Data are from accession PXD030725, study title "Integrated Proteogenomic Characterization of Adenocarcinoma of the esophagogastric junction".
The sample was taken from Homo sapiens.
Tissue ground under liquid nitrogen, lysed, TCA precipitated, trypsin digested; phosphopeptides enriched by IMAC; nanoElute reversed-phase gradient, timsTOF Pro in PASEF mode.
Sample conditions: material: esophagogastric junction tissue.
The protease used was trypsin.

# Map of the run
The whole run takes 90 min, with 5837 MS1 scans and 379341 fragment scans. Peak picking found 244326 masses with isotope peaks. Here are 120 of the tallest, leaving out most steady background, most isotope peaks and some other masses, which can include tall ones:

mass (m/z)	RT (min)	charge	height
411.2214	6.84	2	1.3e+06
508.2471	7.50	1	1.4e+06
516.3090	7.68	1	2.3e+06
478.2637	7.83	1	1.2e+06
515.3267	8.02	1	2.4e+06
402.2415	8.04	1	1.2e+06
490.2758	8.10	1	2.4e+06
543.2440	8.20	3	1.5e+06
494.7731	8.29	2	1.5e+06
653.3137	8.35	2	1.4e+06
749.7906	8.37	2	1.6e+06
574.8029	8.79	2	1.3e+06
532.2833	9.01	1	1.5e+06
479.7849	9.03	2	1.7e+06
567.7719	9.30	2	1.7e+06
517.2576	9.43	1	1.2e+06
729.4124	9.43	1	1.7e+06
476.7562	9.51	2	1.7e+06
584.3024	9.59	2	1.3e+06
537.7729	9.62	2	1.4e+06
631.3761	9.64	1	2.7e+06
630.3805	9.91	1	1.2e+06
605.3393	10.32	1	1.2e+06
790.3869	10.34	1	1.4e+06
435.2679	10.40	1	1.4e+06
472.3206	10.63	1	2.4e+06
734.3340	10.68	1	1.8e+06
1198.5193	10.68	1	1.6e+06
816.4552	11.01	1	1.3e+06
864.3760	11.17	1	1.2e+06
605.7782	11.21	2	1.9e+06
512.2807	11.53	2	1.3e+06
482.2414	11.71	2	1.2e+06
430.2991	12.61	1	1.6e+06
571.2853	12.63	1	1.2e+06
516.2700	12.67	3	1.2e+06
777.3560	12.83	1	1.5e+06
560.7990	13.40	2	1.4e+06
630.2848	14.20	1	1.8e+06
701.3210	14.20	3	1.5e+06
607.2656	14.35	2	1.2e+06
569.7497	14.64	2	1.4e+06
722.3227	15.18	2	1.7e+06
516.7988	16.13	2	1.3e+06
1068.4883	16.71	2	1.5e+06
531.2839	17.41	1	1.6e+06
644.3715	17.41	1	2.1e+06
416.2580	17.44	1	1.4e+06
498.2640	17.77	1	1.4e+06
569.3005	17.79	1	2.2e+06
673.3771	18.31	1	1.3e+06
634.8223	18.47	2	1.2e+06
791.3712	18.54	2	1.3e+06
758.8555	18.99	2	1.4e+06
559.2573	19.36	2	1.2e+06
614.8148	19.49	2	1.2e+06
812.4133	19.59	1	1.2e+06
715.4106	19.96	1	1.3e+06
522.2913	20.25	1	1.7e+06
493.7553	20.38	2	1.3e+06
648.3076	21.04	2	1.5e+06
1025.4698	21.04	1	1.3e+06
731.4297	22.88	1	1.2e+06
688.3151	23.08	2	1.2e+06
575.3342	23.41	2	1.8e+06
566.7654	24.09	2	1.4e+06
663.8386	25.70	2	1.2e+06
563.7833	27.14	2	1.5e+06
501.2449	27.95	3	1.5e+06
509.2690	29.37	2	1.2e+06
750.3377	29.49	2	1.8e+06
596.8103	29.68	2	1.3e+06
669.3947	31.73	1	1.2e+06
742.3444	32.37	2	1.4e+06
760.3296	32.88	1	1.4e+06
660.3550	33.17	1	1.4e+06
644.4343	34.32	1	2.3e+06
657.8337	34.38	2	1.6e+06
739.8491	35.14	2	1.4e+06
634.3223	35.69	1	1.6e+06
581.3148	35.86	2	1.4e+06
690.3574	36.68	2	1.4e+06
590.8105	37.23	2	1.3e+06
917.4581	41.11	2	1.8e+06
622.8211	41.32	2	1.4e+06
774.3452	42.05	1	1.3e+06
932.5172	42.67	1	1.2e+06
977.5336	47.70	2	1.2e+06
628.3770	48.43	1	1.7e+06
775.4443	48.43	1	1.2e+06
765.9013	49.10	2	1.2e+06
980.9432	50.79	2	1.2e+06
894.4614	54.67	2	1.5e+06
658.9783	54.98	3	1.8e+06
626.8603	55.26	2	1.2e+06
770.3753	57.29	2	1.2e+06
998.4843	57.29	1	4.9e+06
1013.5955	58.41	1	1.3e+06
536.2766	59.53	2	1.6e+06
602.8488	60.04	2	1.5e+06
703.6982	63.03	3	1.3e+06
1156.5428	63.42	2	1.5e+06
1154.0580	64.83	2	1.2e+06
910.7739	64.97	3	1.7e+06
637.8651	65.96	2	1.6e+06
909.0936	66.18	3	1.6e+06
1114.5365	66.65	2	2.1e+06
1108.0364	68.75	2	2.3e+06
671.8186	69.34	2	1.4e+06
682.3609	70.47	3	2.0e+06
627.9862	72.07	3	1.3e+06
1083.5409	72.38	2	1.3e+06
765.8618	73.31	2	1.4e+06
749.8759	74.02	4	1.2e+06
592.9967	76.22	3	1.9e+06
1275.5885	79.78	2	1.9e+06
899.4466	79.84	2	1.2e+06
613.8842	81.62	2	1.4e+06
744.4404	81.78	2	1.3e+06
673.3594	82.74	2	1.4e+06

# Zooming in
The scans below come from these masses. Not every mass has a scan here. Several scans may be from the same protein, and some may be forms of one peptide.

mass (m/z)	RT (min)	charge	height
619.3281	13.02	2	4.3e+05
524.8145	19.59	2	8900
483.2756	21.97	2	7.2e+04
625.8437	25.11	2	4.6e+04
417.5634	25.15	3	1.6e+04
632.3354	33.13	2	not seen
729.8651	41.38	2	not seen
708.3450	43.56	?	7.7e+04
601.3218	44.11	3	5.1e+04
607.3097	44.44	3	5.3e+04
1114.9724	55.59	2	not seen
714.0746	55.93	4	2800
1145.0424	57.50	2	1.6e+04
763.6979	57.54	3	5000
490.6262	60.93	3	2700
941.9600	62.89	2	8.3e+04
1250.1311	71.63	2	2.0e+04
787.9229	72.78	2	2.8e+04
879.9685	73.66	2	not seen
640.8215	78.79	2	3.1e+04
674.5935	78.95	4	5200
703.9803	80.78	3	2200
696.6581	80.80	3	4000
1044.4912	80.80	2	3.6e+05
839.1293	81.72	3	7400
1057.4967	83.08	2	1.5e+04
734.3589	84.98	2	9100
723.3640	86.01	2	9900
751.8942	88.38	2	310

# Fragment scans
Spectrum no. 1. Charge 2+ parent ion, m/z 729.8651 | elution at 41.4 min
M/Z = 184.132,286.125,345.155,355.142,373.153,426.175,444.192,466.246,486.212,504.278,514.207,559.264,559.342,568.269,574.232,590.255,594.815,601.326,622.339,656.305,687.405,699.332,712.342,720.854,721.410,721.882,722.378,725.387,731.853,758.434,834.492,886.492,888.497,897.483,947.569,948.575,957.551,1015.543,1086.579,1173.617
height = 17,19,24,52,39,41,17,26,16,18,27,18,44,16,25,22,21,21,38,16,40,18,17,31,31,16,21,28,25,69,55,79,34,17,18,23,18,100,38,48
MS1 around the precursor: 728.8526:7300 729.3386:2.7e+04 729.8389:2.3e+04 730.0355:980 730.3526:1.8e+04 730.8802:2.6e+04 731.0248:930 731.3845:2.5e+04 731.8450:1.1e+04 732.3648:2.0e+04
Putative peptide: [Delta:H(2)C(2)]-AGMSAEQAQGLLEK
ID confidence: 85%
Next best: n/a
Source protein: Glutathione S-transferase kappa 1 (GSTK1, Q9Y2Q3)
Matched peaks:
- y9, 1015.54
- y8, 886.49
- y7, 758.43
- b4-H2O, 355.14
- y11, 1173.62
- y5, 559.34
- b5-H2O, 426.18
- y6, 687.41
- b4, 373.15
- y10, 1086.58
- prec-H2O(2+), 720.85
- b3, 286.13
- b5, 444.19

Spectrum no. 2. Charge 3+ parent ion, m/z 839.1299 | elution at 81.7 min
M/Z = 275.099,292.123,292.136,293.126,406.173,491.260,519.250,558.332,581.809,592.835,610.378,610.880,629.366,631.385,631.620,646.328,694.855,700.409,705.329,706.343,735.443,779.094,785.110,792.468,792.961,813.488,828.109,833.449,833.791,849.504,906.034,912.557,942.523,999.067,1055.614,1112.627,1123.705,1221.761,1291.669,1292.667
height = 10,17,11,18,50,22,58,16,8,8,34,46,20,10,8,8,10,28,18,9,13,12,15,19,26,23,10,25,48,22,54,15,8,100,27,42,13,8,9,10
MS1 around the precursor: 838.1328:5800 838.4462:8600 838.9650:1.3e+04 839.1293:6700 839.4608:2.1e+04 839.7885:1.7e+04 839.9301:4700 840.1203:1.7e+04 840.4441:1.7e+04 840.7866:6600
Putative peptide: YQNIWNINLQLRPSLITGIMK
ID confidence: 90%
Next best: n/a
Source protein: Glutathione S-transferase kappa 1 (GSTK1, Q9Y2Q3)
Matched peaks:
- y17(2+), 999.07
- b4, 519.25
- y16(2+), 906.03
- b3, 406.17
- prec-NH3(3+)+i, 833.79
- y19(2+), 1112.63
- y18(2+), 1055.61
- prec-NH3(3+), 833.45
- a4, 491.26
- y14(2+), 792.47
- b5, 705.33
- y10(2+), 558.33
- y13(2+), 735.44
- b2-NH3, 275.10
- y9-NH3, 942.52

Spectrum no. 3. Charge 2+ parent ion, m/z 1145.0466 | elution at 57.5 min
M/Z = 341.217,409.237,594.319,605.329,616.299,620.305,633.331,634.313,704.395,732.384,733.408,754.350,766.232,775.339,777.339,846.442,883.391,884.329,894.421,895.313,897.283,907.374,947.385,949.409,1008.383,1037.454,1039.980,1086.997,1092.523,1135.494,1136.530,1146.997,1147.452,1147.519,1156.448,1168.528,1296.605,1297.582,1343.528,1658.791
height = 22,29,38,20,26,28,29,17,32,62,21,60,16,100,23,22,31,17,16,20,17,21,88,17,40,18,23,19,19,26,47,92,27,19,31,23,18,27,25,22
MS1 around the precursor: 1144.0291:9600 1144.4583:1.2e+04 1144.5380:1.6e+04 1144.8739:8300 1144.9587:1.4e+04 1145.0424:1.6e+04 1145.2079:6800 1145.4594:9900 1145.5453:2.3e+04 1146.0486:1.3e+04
Putative peptide: IVQYEVNFQDGIDC[Carbamidomethyl]GGAYIK
ID confidence: 85%
Next best: n/a
Source protein: Calmegin (CLGN, O14967)
Matched peaks:
- b6, 732.38
- prec-NH3(2+), 1136.53
- a6, 704.40
- y8, 883.39
- b5, 633.33
- b5-NH3, 616.30
- y11, 1168.53
- b3, 341.22
- b7, 846.44
- a5, 605.33
- y12, 1296.61

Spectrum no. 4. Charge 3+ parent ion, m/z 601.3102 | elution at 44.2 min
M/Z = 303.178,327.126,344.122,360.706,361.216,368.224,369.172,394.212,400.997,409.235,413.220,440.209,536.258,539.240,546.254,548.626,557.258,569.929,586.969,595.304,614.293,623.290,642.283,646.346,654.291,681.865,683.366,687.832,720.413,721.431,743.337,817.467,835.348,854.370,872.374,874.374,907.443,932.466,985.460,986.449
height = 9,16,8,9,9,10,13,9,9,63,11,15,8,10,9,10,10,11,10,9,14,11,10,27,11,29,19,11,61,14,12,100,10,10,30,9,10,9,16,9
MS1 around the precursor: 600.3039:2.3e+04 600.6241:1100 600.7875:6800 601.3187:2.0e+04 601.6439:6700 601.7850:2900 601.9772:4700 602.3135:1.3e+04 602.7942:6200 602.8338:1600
Putative peptide: AASD[Dehydrated]IAMTELPPTHPIR
ID confidence: 45%
Next best: AAS[Dehydrated]DIAMTELPPTHPIR (confidence 40%)
Source protein: 14-3-3 protein epsilon (YWHAE, P62258)
Matched peaks for the first candidate:
- y7, 817.47
- y7(2+), 409.24
- y6, 720.41
- b9, 872.37
- y12(2+), 681.87
- y11(2+), 646.35
- b10, 985.46
- b4, 327.13
- b5, 440.21
- a7, 614.29
- int ASD[Dehydrated]I, 369.17
- b8, 743.34
- b7, 642.28
- b9-H2O, 854.37
- y3-NH3, 368.22
- y6(2+), 360.71
- prec-H2O(3+), 595.30
- y5-H2O(2+), 303.18

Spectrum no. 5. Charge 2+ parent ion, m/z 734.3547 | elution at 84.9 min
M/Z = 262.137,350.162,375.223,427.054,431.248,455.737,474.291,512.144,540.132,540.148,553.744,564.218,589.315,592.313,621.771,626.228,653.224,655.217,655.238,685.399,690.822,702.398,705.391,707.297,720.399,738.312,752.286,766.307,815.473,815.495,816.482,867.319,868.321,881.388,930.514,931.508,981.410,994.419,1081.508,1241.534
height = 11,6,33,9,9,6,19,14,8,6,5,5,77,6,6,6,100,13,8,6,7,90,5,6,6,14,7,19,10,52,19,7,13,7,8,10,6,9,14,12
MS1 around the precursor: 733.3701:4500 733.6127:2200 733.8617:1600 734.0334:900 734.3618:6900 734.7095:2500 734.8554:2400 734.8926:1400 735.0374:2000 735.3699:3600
Putative peptide: LIC[Carbamidomethyl]C[Trioxidation]DILDVLDK
ID confidence: 90%
Next best: n/a
Source protein: 14-3-3 protein epsilon (YWHAE, P62258)
Matched peaks:
- b5, 653.22
- y6, 702.40
- y5, 589.32
- y7, 815.50
- y3, 375.22
- b6, 766.31
- y4, 474.29
- y9, 1081.51
- a6, 738.31
- y10, 1241.53
- y2, 262.14
- b8, 994.42
- int C[Carbamidomethyl]C[Trioxidation]D, 427.05
- y8, 930.51

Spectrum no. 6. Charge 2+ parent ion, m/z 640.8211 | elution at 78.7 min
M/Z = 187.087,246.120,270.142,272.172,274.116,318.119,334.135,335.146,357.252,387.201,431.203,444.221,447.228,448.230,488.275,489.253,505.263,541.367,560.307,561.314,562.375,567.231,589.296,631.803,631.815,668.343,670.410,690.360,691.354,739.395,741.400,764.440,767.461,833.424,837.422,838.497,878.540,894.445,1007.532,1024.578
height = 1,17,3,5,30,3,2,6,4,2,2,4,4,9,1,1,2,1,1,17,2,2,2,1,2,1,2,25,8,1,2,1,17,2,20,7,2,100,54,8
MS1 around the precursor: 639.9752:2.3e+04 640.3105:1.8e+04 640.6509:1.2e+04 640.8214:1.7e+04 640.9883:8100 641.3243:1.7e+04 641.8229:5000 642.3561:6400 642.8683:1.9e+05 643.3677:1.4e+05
Putative peptide: SWLGFEILC[Carbamidomethyl]R
ID confidence: 99%
Next best: n/a
Source protein: Glutathione S-transferase kappa 1 (GSTK1, Q9Y2Q3)
Matched peaks:
- y7, 894.45
- y8, 1007.53
- b2, 274.12
- y5, 690.36
- y6, 837.42
- y4, 561.31
- a2, 246.12
- y3, 448.23
- y2, 335.15
- b4, 444.22
- y2-NH3, 318.12
- int GFE, 334.14
- y3-NH3, 431.20
- b3, 387.20
- prec-H2O(2+), 631.82

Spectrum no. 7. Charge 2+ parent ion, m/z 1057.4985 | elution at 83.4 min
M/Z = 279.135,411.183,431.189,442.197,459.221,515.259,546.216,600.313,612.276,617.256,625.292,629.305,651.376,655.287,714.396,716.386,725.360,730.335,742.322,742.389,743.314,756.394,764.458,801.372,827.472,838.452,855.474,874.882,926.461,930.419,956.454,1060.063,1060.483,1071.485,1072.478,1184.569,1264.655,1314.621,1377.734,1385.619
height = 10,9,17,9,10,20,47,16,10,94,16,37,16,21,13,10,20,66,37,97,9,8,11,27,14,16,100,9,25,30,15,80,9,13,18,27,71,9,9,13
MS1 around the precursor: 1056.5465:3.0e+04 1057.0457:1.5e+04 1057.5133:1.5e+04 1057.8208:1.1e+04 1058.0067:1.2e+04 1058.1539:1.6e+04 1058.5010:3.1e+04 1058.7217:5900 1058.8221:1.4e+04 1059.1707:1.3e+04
Putative peptide: [Delta:H(2)C(2)]-AAFDDAIAELDTLSEESYK
ID confidence: 90%
Next best: n/a
Source protein: 14-3-3 protein epsilon (YWHAE, P62258)
Matched peaks:
- b6, 617.26
- b7, 730.34
- b5, 546.22
- y6, 742.32
- b9, 930.42
- b8, 801.37
- y10, 1184.57
- y5, 655.29
- b4, 431.19
- y8, 956.45
- y9, 1071.49

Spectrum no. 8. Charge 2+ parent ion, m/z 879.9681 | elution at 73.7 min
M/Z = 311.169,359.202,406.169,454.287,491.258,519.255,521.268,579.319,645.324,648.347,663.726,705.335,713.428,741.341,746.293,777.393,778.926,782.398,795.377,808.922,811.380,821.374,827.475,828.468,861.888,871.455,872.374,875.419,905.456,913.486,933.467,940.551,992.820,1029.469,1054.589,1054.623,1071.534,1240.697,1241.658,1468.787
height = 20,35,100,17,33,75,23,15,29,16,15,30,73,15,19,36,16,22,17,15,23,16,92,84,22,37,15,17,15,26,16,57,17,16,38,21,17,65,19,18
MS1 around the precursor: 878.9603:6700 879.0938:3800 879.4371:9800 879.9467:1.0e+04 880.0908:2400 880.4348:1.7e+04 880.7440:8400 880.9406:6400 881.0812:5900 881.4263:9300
Compared with scan 2, this peptide measures about 756.45 Da lighter. The peaks in common include that scan's b3, b4 and b5.
Putative peptide: YQNIWNINLQLRPS
ID confidence: 99%
Next best: n/a
Source protein: Glutathione S-transferase kappa 1 (GSTK1, Q9Y2Q3)
Matched peaks:
- b3, 406.17
- y7, 827.48
- b4, 519.26
- y6, 713.43
- y10, 1240.70
- y8, 940.55
- y9, 1054.59
- prec-NH3(2+), 871.46
- y3, 359.20
- a4, 491.26
- b5, 705.34
- b12(2+), 778.93
- b8-NH3, 1029.47

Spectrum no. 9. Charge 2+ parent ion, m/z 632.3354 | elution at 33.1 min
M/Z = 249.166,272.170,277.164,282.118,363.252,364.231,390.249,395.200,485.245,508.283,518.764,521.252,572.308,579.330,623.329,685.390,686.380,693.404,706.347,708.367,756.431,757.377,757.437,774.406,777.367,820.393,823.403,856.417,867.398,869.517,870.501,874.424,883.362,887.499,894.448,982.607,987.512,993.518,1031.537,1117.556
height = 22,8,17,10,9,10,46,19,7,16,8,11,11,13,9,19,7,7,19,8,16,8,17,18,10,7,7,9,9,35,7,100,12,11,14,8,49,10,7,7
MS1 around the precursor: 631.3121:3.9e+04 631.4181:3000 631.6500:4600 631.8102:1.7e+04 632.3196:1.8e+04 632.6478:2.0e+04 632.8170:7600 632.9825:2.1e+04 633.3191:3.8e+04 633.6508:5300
Putative peptide: [Delta:H(2)C(2)]-HLIPAANTGESK
ID confidence: 85%
Next best: n/a
Source protein: 14-3-3 protein epsilon (YWHAE, P62258)
Matched peaks:
- y9, 874.42
- y10, 987.51
- b3, 390.25
- b2, 277.16
- y5, 521.25
- y8, 777.37
- prec-H2O(2+), 623.33
- y9-H2O, 856.42
- y10-H2O(2+), 485.25
- b11, 1117.56

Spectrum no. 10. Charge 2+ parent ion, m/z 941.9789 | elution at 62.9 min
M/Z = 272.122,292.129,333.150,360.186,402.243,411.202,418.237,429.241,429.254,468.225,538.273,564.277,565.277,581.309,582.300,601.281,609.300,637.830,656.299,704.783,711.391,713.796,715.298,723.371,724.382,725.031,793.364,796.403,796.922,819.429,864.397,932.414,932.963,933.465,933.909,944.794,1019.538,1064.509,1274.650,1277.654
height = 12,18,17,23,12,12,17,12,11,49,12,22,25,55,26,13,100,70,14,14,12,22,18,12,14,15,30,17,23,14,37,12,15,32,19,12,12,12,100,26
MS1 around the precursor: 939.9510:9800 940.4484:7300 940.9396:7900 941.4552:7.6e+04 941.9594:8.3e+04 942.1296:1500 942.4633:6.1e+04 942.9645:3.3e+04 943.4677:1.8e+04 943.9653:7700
Putative peptide: YGAFGLPITVAHVDGQTH
ID confidence: 90%
Next best: n/a
Source protein: Glutathione S-transferase kappa 1 (GSTK1, Q9Y2Q3)
Matched peaks:
- b6, 609.30
- y12, 1274.65
- y12(2+), 637.83
- a6, 581.31
- y8, 864.40
- prec-NH3(2+), 933.47
- y7, 793.36
- b3, 292.13
- y15(2+), 796.40
- prec-H2O(2+), 932.96
- b8, 819.43
- y6, 656.30
- int VDG, 272.12
- b10, 1019.54
- y10, 1064.51

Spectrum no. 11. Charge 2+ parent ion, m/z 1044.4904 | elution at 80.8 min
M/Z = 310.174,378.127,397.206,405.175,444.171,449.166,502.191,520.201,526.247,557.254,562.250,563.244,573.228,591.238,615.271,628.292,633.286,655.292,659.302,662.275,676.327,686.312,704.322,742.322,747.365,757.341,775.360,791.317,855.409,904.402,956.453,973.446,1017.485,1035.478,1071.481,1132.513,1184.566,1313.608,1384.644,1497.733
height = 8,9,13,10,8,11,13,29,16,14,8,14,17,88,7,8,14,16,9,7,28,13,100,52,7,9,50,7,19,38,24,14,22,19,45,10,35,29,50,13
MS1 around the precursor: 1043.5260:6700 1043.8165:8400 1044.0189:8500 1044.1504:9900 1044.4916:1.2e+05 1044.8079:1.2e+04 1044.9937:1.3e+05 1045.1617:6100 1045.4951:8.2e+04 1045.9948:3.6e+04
Against scan 7, the neutral mass is about 26.02 Da lighter. Recurring here: that scan's y5, y6, y8, y9 and y10. Shifted by that mass: scan 7's b4 to 405.18, b5 to 520.20, b6 to 591.24, b7 to 704.32, b8 to 775.36.
Putative peptide: AAFDDAIAELDTLSEESYK
ID confidence: 99%
Next best: n/a
Source protein: 14-3-3 protein epsilon (YWHAE, P62258)
Matched peaks:
- b7, 704.32
- b6, 591.24
- y6, 742.32
- b8, 775.36
- y12, 1384.64
- y9, 1071.48
- b9, 904.40
- y10, 1184.57
- y11, 1313.61
- b5, 520.20
- a7, 676.33
- y8, 956.45
- b10, 1017.49
- y7, 855.41
- prec-H2O(2+), 1035.48
- b6-H2O, 573.23
- y5, 655.29
- y4, 526.25
- a6, 563.24
- y17(2+), 973.45
- b7-H2O, 686.31
- y3, 397.21
- y13, 1497.73
- b5-H2O, 502.19
- int AFDD, 449.17
- b4, 405.18
- b11, 1132.51
- int FDD, 378.13
- y2, 310.17
- a8, 747.37

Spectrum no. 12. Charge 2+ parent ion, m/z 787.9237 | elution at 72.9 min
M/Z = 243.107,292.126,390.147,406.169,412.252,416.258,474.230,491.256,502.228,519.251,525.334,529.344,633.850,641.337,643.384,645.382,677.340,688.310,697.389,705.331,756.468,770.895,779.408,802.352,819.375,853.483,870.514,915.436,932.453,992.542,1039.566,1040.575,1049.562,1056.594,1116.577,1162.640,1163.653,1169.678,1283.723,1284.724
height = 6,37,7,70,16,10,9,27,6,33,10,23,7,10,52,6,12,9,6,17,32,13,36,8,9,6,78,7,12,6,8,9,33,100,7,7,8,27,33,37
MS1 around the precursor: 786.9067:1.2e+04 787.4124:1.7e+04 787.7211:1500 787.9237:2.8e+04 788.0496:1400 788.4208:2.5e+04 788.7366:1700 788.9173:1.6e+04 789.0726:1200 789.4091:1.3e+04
Relative to scan 8, this peptide measures about 184.09 Da lighter. The peaks in common include that scan's b3, b4 and b5. Moved by the same mass: that scan's y6 to 529.34 (y4 here), y7 to 643.38 (y5 here), y8 to 756.47 (y6 here), y9 to 870.51 (y7 here), y10 to 1056.59 (y8 here).
Putative peptide: YQNIWNINLQLR
ID confidence: 99%
Next best: n/a
Source protein: Glutathione S-transferase kappa 1 (GSTK1, Q9Y2Q3)
Matched peaks:
- y8, 1056.59
- y7, 870.51
- b3, 406.17
- y5, 643.38
- b2, 292.13
- y10+i, 1284.72
- prec-NH3(2+), 779.41
- y10, 1283.72
- b4, 519.25
- y6, 756.47
- a4, 491.26
- y9, 1169.68
- y4, 529.34
- b5, 705.33
- a5, 677.34
- b7, 932.45
- y3, 416.26
- b6, 819.38
- b5-NH3, 688.31
- y8-NH3+i, 1040.58
- b6-NH3, 802.35
- y8-NH3, 1039.57
- b7-NH3, 915.44
- y10-NH3(2+), 633.85
- b4-NH3, 502.23
- int QN, 243.11
- y7-NH3, 853.48

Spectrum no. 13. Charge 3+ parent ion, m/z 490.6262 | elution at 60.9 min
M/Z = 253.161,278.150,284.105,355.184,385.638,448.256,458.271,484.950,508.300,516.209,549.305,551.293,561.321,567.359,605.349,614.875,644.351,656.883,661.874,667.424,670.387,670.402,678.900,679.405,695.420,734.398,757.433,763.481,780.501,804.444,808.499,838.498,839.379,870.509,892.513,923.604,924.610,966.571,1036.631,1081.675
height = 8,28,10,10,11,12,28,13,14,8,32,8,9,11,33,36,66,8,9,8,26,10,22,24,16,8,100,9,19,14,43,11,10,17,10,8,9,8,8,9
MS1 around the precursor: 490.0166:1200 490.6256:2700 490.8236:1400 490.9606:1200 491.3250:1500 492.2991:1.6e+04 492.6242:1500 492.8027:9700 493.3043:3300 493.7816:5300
Putative peptide: LQLRPSLITGIMK
ID confidence: 99%
Next best: n/a
Source protein: Glutathione S-transferase kappa 1 (GSTK1, Q9Y2Q3)
Matched peaks:
- b7, 808.50
- y11(2+), 614.88
- y5, 549.31
- y2, 278.15
- y12-NH3(2+), 670.39
- y12(2+)+i, 679.41
- y12(2+), 678.90
- a7, 780.50
- b6, 695.42
- prec-NH3(3+), 484.95
- y4, 448.26
- a6, 667.42

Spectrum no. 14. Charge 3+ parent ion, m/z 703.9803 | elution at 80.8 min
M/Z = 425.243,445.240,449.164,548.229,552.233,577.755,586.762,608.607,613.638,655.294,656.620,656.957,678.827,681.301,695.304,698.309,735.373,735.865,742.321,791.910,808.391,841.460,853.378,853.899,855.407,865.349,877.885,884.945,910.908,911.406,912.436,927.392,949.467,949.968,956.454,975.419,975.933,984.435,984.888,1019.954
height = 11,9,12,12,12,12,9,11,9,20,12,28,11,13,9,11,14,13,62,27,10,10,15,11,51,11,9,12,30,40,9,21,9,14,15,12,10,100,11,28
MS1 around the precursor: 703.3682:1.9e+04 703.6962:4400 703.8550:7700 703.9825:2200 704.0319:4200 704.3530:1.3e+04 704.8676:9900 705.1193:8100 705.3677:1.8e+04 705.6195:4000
Putative peptide: AAFDDAIAELDTLSEESYK plus a sodium ion in place of a proton (+21.982 Da), site not determined
ID confidence: 40%
Next best: n/a
Source protein: 14-3-3 protein epsilon (YWHAE, P62258), if the peptide is right
Matched peaks:
- y17(2+), 984.44
- y6, 742.32
- y7, 855.41
- y16(2+)+i, 911.41
- y16(2+), 910.91
- y18(2+), 1019.95
- y5, 655.29
- y8, 956.45
- prec-NH3(3+), 698.31
- y17-NH3(2+), 975.93

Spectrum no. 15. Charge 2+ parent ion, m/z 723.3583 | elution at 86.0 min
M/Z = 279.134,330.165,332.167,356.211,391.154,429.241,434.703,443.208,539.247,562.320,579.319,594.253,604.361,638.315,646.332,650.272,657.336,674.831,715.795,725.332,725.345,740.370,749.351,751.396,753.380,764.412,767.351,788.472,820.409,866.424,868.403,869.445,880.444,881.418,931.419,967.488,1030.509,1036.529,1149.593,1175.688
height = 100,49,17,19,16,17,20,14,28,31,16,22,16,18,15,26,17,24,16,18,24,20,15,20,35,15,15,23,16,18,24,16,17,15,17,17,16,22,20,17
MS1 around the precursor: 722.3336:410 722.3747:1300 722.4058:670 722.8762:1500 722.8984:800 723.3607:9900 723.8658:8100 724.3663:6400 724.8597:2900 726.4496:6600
Putative peptide: TVELFYDVLSPY
ID confidence: 80%
Next best: n/a
Source protein: Glutathione S-transferase kappa 1 (GSTK1, Q9Y2Q3), if the peptide is right
Matched peaks:
- y2, 279.13
- b3, 330.17
- b6, 753.38
- int LFYD, 539.25
- b7, 868.40
- b10-H2O, 1149.59
- b8, 967.49

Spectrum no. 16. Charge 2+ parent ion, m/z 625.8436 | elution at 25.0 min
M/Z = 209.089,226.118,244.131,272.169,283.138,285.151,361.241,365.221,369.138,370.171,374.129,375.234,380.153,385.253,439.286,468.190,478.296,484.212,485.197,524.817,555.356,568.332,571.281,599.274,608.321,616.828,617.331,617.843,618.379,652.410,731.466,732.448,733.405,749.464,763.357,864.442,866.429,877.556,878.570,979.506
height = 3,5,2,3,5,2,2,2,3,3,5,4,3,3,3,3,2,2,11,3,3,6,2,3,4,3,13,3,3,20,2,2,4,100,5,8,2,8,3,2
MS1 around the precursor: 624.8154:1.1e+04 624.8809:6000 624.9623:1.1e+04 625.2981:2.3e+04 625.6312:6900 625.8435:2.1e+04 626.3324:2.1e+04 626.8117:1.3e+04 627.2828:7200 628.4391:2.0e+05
Putative peptide: DSGNKPPGLLPR
ID confidence: 99%
Next best: n/a
Source protein: Glutathione S-transferase kappa 1 (GSTK1, Q9Y2Q3)
Matched peaks:
- y7, 749.46
- y6, 652.41
- prec-NH3(2+), 617.33
- b5-NH3, 485.20
- y8, 877.56
- y11(2+), 568.33
- b4, 374.13
- y7(2+), 375.23
- y5, 555.36
- b6, 599.27
- y10(2+), 524.82
- y3, 385.25
- y8(2+), 439.29
- y2, 272.17
- int PPGLL, 478.30
- b5-H2O, 484.21
- b9, 866.43
- b10, 979.51
- a6, 571.28
Likely co-fragmented peptide: EEQMDGTVTLK, charge 2, m/z 625.80; its peaks: y3 361.24, y6 618.38, y7 733.41, y8 864.44

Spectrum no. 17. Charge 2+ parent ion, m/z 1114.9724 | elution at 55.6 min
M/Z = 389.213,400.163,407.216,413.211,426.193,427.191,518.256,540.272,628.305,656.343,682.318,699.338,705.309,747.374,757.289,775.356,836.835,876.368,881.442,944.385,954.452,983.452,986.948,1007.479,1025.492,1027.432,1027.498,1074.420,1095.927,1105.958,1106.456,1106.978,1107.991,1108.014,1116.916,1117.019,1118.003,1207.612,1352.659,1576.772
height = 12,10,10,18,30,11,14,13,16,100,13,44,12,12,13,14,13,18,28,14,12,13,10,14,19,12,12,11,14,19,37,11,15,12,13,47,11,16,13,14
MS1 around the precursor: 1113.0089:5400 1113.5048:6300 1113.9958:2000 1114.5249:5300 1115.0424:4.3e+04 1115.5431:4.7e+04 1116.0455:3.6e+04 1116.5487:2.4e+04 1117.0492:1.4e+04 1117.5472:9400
Putative peptide: DNLTLW[Dioxidation]TSDM[Oxidation]QGDGEEQNK
ID confidence: 40%
Next best: n/a
Source protein: 14-3-3 protein epsilon (YWHAE, P62258), if the peptide is right
Matched peaks:
- prec-NH3(2+), 1106.46
- b4-H2O, 426.19
- prec-H2O(2+), 1105.96
- y8, 876.37
- b6, 775.36
- y4, 518.26
- b5-NH3, 540.27
- y14(2+), 836.84
- y3, 389.21

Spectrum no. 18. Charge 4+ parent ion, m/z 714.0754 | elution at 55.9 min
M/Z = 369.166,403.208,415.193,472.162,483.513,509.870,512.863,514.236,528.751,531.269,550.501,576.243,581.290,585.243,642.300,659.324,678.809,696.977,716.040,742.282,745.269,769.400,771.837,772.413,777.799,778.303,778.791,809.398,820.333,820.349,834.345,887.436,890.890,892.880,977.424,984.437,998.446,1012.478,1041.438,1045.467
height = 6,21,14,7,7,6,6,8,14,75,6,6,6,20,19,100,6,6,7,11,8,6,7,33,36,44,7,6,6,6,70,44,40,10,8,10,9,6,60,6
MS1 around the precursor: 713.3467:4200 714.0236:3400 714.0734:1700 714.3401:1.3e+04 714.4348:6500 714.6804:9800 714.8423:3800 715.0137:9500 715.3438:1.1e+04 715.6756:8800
Putative peptide: SSC[Carbamidomethyl]HIC[Carbamidomethyl]TAADDHQALIWDIQQMPR
ID confidence: 99%
Next best: n/a
Source protein: DDB1- and CUL4-associated factor 7 (DCAF7, P61962)
Matched peaks:
- y5, 659.32
- y4, 531.27
- b15(2+), 834.35
- b18(2+), 1041.44
- y7, 887.44
- b14(2+)+i, 778.30
- b16(2+), 890.89
- b14(2+), 777.80
- y6, 772.41
- y3, 403.21
- b5, 585.24
- y5-NH3, 642.30
- int IWD, 415.19
- y8-NH3(2+), 528.75
- b13(2+), 742.28
- y4-NH3, 514.24
- b6, 745.27
- b4, 472.16

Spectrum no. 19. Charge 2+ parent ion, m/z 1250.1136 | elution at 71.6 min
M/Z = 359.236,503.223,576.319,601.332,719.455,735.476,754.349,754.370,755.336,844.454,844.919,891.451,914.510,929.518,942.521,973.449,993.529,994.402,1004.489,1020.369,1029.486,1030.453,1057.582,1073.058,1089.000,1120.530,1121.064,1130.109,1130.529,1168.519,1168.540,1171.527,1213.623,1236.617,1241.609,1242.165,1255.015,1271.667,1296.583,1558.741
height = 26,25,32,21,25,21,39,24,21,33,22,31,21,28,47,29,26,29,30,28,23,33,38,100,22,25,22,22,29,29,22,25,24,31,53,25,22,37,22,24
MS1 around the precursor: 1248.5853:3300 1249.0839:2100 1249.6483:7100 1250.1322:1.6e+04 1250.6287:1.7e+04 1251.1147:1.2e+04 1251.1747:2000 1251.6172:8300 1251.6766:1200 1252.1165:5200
Putative peptide: PLIVQYEVNFQDGIDC[Carbamidomethyl]GGAYIK
ID confidence: 35%
Next best: PLIVQYEVNFQNGIEC[Carbamidomethyl]GGAYVK at M+1 (confidence 25%)
Source protein: Calmegin (CLGN, O14967), if the peptide is right
Matched peaks for the first candidate:
- prec-NH3(2+), 1241.61
- b8, 942.52
- y18-NH3(2+), 1030.45
- y11, 1168.54
- y12, 1296.58

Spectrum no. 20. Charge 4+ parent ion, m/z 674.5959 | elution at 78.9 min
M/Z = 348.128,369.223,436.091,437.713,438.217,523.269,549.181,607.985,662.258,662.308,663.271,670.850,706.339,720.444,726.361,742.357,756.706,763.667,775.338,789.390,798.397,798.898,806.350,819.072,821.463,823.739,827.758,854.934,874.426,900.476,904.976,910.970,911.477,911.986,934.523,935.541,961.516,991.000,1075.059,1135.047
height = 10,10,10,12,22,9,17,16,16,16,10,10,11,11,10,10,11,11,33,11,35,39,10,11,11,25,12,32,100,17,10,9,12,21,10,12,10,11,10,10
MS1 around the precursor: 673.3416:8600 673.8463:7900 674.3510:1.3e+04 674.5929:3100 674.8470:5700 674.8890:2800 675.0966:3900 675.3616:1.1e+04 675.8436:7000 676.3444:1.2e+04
Putative peptide: LIC[Carbamidomethyl]C[Carbamidomethyl]DILDVLDKHLIPAANTGESK
ID confidence: 90%
Next best: n/a
Source protein: 14-3-3 protein epsilon (YWHAE, P62258)
Matched peaks:
- y9, 874.43
- b13(2+)+i, 798.90
- b13(2+), 798.40
- b6, 775.34
- b14(2+), 854.93
- y22(3+), 823.74
- b15(2+)+i, 911.99
- b15(3+), 607.99
- b5, 662.26
- y9(2+), 437.71
- b15(2+), 911.48
- b13-H2O(2+), 789.39
- y7, 706.34
- y20(2+), 1075.06
- int C[Carbamidomethyl]C[Carbamidomethyl]D, 436.09

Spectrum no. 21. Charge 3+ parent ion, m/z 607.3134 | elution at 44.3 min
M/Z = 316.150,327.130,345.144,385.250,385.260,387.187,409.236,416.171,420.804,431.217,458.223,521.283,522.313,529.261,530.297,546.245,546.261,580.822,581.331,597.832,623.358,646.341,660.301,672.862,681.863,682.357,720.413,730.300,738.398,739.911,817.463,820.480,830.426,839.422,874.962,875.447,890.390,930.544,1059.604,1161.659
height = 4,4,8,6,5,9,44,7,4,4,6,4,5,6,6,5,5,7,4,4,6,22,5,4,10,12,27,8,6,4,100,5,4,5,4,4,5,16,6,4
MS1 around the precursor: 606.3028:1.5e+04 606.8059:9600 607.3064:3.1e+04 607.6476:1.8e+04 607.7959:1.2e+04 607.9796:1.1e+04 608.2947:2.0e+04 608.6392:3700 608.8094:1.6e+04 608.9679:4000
Putative peptide: AASDIAMTELPPTHPIR
ID confidence: 99%
Next best: n/a
Source protein: 14-3-3 protein epsilon (YWHAE, P62258)
Matched peaks:
- y7, 817.46
- y7(2+), 409.24
- y6, 720.41
- y11(2+), 646.34
- y8, 930.54
- y12(2+), 681.86
- int ASDI, 387.19
- b4, 345.14
- y10(2+), 580.82
- y9(2+), 530.30
- y5, 623.36
- b6, 529.26
- y13(2+), 738.40
- y9, 1059.60
- b5, 458.22
- b7, 660.30
- y4, 522.31
- b9, 890.39
- y15(2+), 839.42
- y3, 385.26
- b4-H2O, 327.13
- y12-H2O(2+), 672.86
- y15-H2O(2+), 830.43
- int SDI, 316.15
- y16(2+), 874.96

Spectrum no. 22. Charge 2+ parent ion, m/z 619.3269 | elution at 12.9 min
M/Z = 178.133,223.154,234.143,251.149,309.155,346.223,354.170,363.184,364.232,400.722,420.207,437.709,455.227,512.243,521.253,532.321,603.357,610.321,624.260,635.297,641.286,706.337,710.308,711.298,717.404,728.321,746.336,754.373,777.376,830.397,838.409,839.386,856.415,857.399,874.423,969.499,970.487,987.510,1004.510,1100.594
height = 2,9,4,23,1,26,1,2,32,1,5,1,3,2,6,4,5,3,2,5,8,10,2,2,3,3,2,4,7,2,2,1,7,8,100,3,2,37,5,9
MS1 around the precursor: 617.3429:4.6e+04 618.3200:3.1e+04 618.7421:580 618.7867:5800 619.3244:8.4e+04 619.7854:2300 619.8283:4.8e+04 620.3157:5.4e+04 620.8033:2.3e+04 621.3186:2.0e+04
Relative to scan 9, this peptide measures about 26.02 Da lighter. Shared peaks include scan 9's y5, y8, y9 and y10. Moved by the same mass: scan 9's b2 to 251.15, b3 to 364.23.
Putative peptide: HLIPAANTGESK
ID confidence: 99%
Next best: n/a
Source protein: 14-3-3 protein epsilon (YWHAE, P62258)
Matched peaks:
- y9, 874.42
- y10, 987.51
- b3, 364.23
- b3-H2O, 346.22
- b2, 251.15
- y7, 706.34
- a2, 223.15
- y11, 1100.59
- y9-NH3, 857.40
- y8, 777.38
- y9-H2O, 856.42
- y5, 521.25
- y6, 635.30
- b6, 603.36
- y4, 420.21
- b10, 1004.51
- y2, 234.14
- b5, 532.32
- prec-H2O(2+), 610.32
- b7, 717.40
- y10-H2O, 969.50
- y10-NH3, 970.49
- int PAANTG, 512.24
- y3, 363.18
- b8-H2O(2+), 400.72
- y9(2+), 437.71

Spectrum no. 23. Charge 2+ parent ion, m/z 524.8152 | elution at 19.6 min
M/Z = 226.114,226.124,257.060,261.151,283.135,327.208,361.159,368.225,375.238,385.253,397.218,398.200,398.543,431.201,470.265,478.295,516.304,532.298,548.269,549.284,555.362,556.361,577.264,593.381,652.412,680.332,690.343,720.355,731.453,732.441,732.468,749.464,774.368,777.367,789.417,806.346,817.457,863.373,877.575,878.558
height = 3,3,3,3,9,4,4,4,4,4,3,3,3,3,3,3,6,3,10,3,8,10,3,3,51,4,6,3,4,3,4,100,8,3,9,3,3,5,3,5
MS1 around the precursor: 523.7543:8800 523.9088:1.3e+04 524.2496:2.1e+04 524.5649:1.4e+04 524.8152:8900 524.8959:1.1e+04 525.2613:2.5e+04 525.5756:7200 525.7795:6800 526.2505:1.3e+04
Against scan 16, the neutral mass is about 202.06 Da lighter. Shared peaks include that scan's y3, y5, y6, y7, y7(2+) and y8. Moved by the same mass: scan 16's b6 to 397.22 (b4 here).
Putative peptide: GNKPPGLLPR
ID confidence: 99%
Next best: n/a
Source protein: Glutathione S-transferase kappa 1 (GSTK1, Q9Y2Q3)
Matched peaks:
- y7, 749.46
- y6, 652.41
- b3-NH3, 283.14
- y5, 555.36
- prec-NH3(2+), 516.30
- y7(2+), 375.24
- y3-NH3, 368.23
- y3, 385.25
- b4, 397.22
- y7-NH3, 732.44
- y8, 877.58

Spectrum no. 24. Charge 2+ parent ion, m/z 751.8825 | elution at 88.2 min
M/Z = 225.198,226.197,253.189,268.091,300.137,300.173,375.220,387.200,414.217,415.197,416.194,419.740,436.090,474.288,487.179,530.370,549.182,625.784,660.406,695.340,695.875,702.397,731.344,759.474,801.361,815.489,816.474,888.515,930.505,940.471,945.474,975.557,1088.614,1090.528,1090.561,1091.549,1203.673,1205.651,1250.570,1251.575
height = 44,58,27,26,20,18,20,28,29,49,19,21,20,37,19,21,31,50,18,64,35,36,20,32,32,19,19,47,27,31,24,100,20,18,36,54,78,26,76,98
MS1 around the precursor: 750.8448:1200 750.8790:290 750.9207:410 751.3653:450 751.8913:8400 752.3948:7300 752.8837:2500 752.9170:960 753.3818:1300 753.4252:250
Putative peptide: [Delta:H(2)C(2)]-LIC[Carbamidomethyl]C[Carbamidomethyl]DILDVLDK
ID confidence: 50%
Next best: n/a
Source protein: 14-3-3 protein epsilon (YWHAE, P62258), if the peptide is right
Matched peaks:
- y10+i, 1251.58
- y10, 1250.57
- y10(2+), 625.78
- a2, 225.20
- y4, 474.29
- y6, 702.40
- b6, 801.36
- b2, 253.19
- y8, 930.51
- y3, 375.22
- int C[Carbamidomethyl]C[Carbamidomethyl]D, 436.09
- y7, 815.49
- y9, 1090.53

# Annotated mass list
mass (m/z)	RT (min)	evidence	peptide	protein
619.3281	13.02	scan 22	HLIPAANTGESK	YWHAE
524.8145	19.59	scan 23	GNKPPGLLPR	GSTK1
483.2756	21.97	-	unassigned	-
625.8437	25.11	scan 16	DSGNKPPGLLPR	GSTK1
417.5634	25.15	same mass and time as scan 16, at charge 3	DSGNKPPGLLPR	GSTK1
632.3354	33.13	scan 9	[Delta:H(2)C(2)]-HLIPAANTGESK	YWHAE
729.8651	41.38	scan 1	[Delta:H(2)C(2)]-AGMSAEQAQGLLEK	GSTK1
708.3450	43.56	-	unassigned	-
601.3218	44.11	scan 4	AASD[Dehydrated]IAMTELPPTHPIR (site uncertain)	YWHAE
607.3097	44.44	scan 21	AASDIAMTELPPTHPIR	YWHAE
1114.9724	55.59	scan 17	DNLTLW[Dioxidation]TSDM[Oxidation]QGDGEEQNK (only a guess)	YWHAE, if the peptide is right
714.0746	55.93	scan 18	SSC[Carbamidomethyl]HIC[Carbamidomethyl]TAADDHQALIWDIQQMPR	DCAF7
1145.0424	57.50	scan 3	IVQYEVNFQDGIDC[Carbamidomethyl]GGAYIK	CLGN
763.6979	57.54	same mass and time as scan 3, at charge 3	IVQYEVNFQDGIDC[Carbamidomethyl]GGAYIK	CLGN
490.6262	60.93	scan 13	LQLRPSLITGIMK	GSTK1
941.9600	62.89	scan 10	YGAFGLPITVAHVDGQTH	GSTK1
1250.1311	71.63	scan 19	PLIVQYEVNFQDGIDC[Carbamidomethyl]GGAYIK (only a guess)	CLGN, if the peptide is right
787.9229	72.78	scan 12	YQNIWNINLQLR	GSTK1
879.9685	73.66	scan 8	YQNIWNINLQLRPS	GSTK1
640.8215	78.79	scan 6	SWLGFEILC[Carbamidomethyl]R	GSTK1
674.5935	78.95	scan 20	LIC[Carbamidomethyl]C[Carbamidomethyl]DILDVLDKHLIPAANTGESK	YWHAE
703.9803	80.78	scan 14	AAFDDAIAELDTLSEESYK with a sodium ion in place of a proton (+21.982 Da); the site is not settled (only a guess)	YWHAE, if the peptide is right
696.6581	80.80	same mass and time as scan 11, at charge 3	AAFDDAIAELDTLSEESYK	YWHAE
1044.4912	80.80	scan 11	AAFDDAIAELDTLSEESYK	YWHAE
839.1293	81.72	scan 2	YQNIWNINLQLRPSLITGIMK	GSTK1
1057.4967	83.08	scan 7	[Delta:H(2)C(2)]-AAFDDAIAELDTLSEESYK	YWHAE
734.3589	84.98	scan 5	LIC[Carbamidomethyl]C[Trioxidation]DILDVLDK	YWHAE
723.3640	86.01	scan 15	TVELFYDVLSPY (uncertain)	GSTK1, if the peptide is right
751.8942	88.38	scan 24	[Delta:H(2)C(2)]-LIC[Carbamidomethyl]C[Carbamidomethyl]DILDVLDK (only a guess)	YWHAE, if the peptide is right

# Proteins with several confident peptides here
- Scans 1, 2, 6, 8, 10, 12, 13, 16 and 23: 9 peptides of Glutathione S-transferase kappa 1 (GSTK1, Q9Y2Q3). These scans cover residues 19-61, 145-158 and 178-195 of its 226 residues. Scan 15 may belong here too.
- Scans 4, 5, 7, 9, 11, 20, 21 and 22: 5 peptides of 14-3-3 protein epsilon (YWHAE, P62258). These scans cover residues 95-118, 154-170 and 197-215 of its 255 residues. Scans 14, 17 and 24 may belong here too.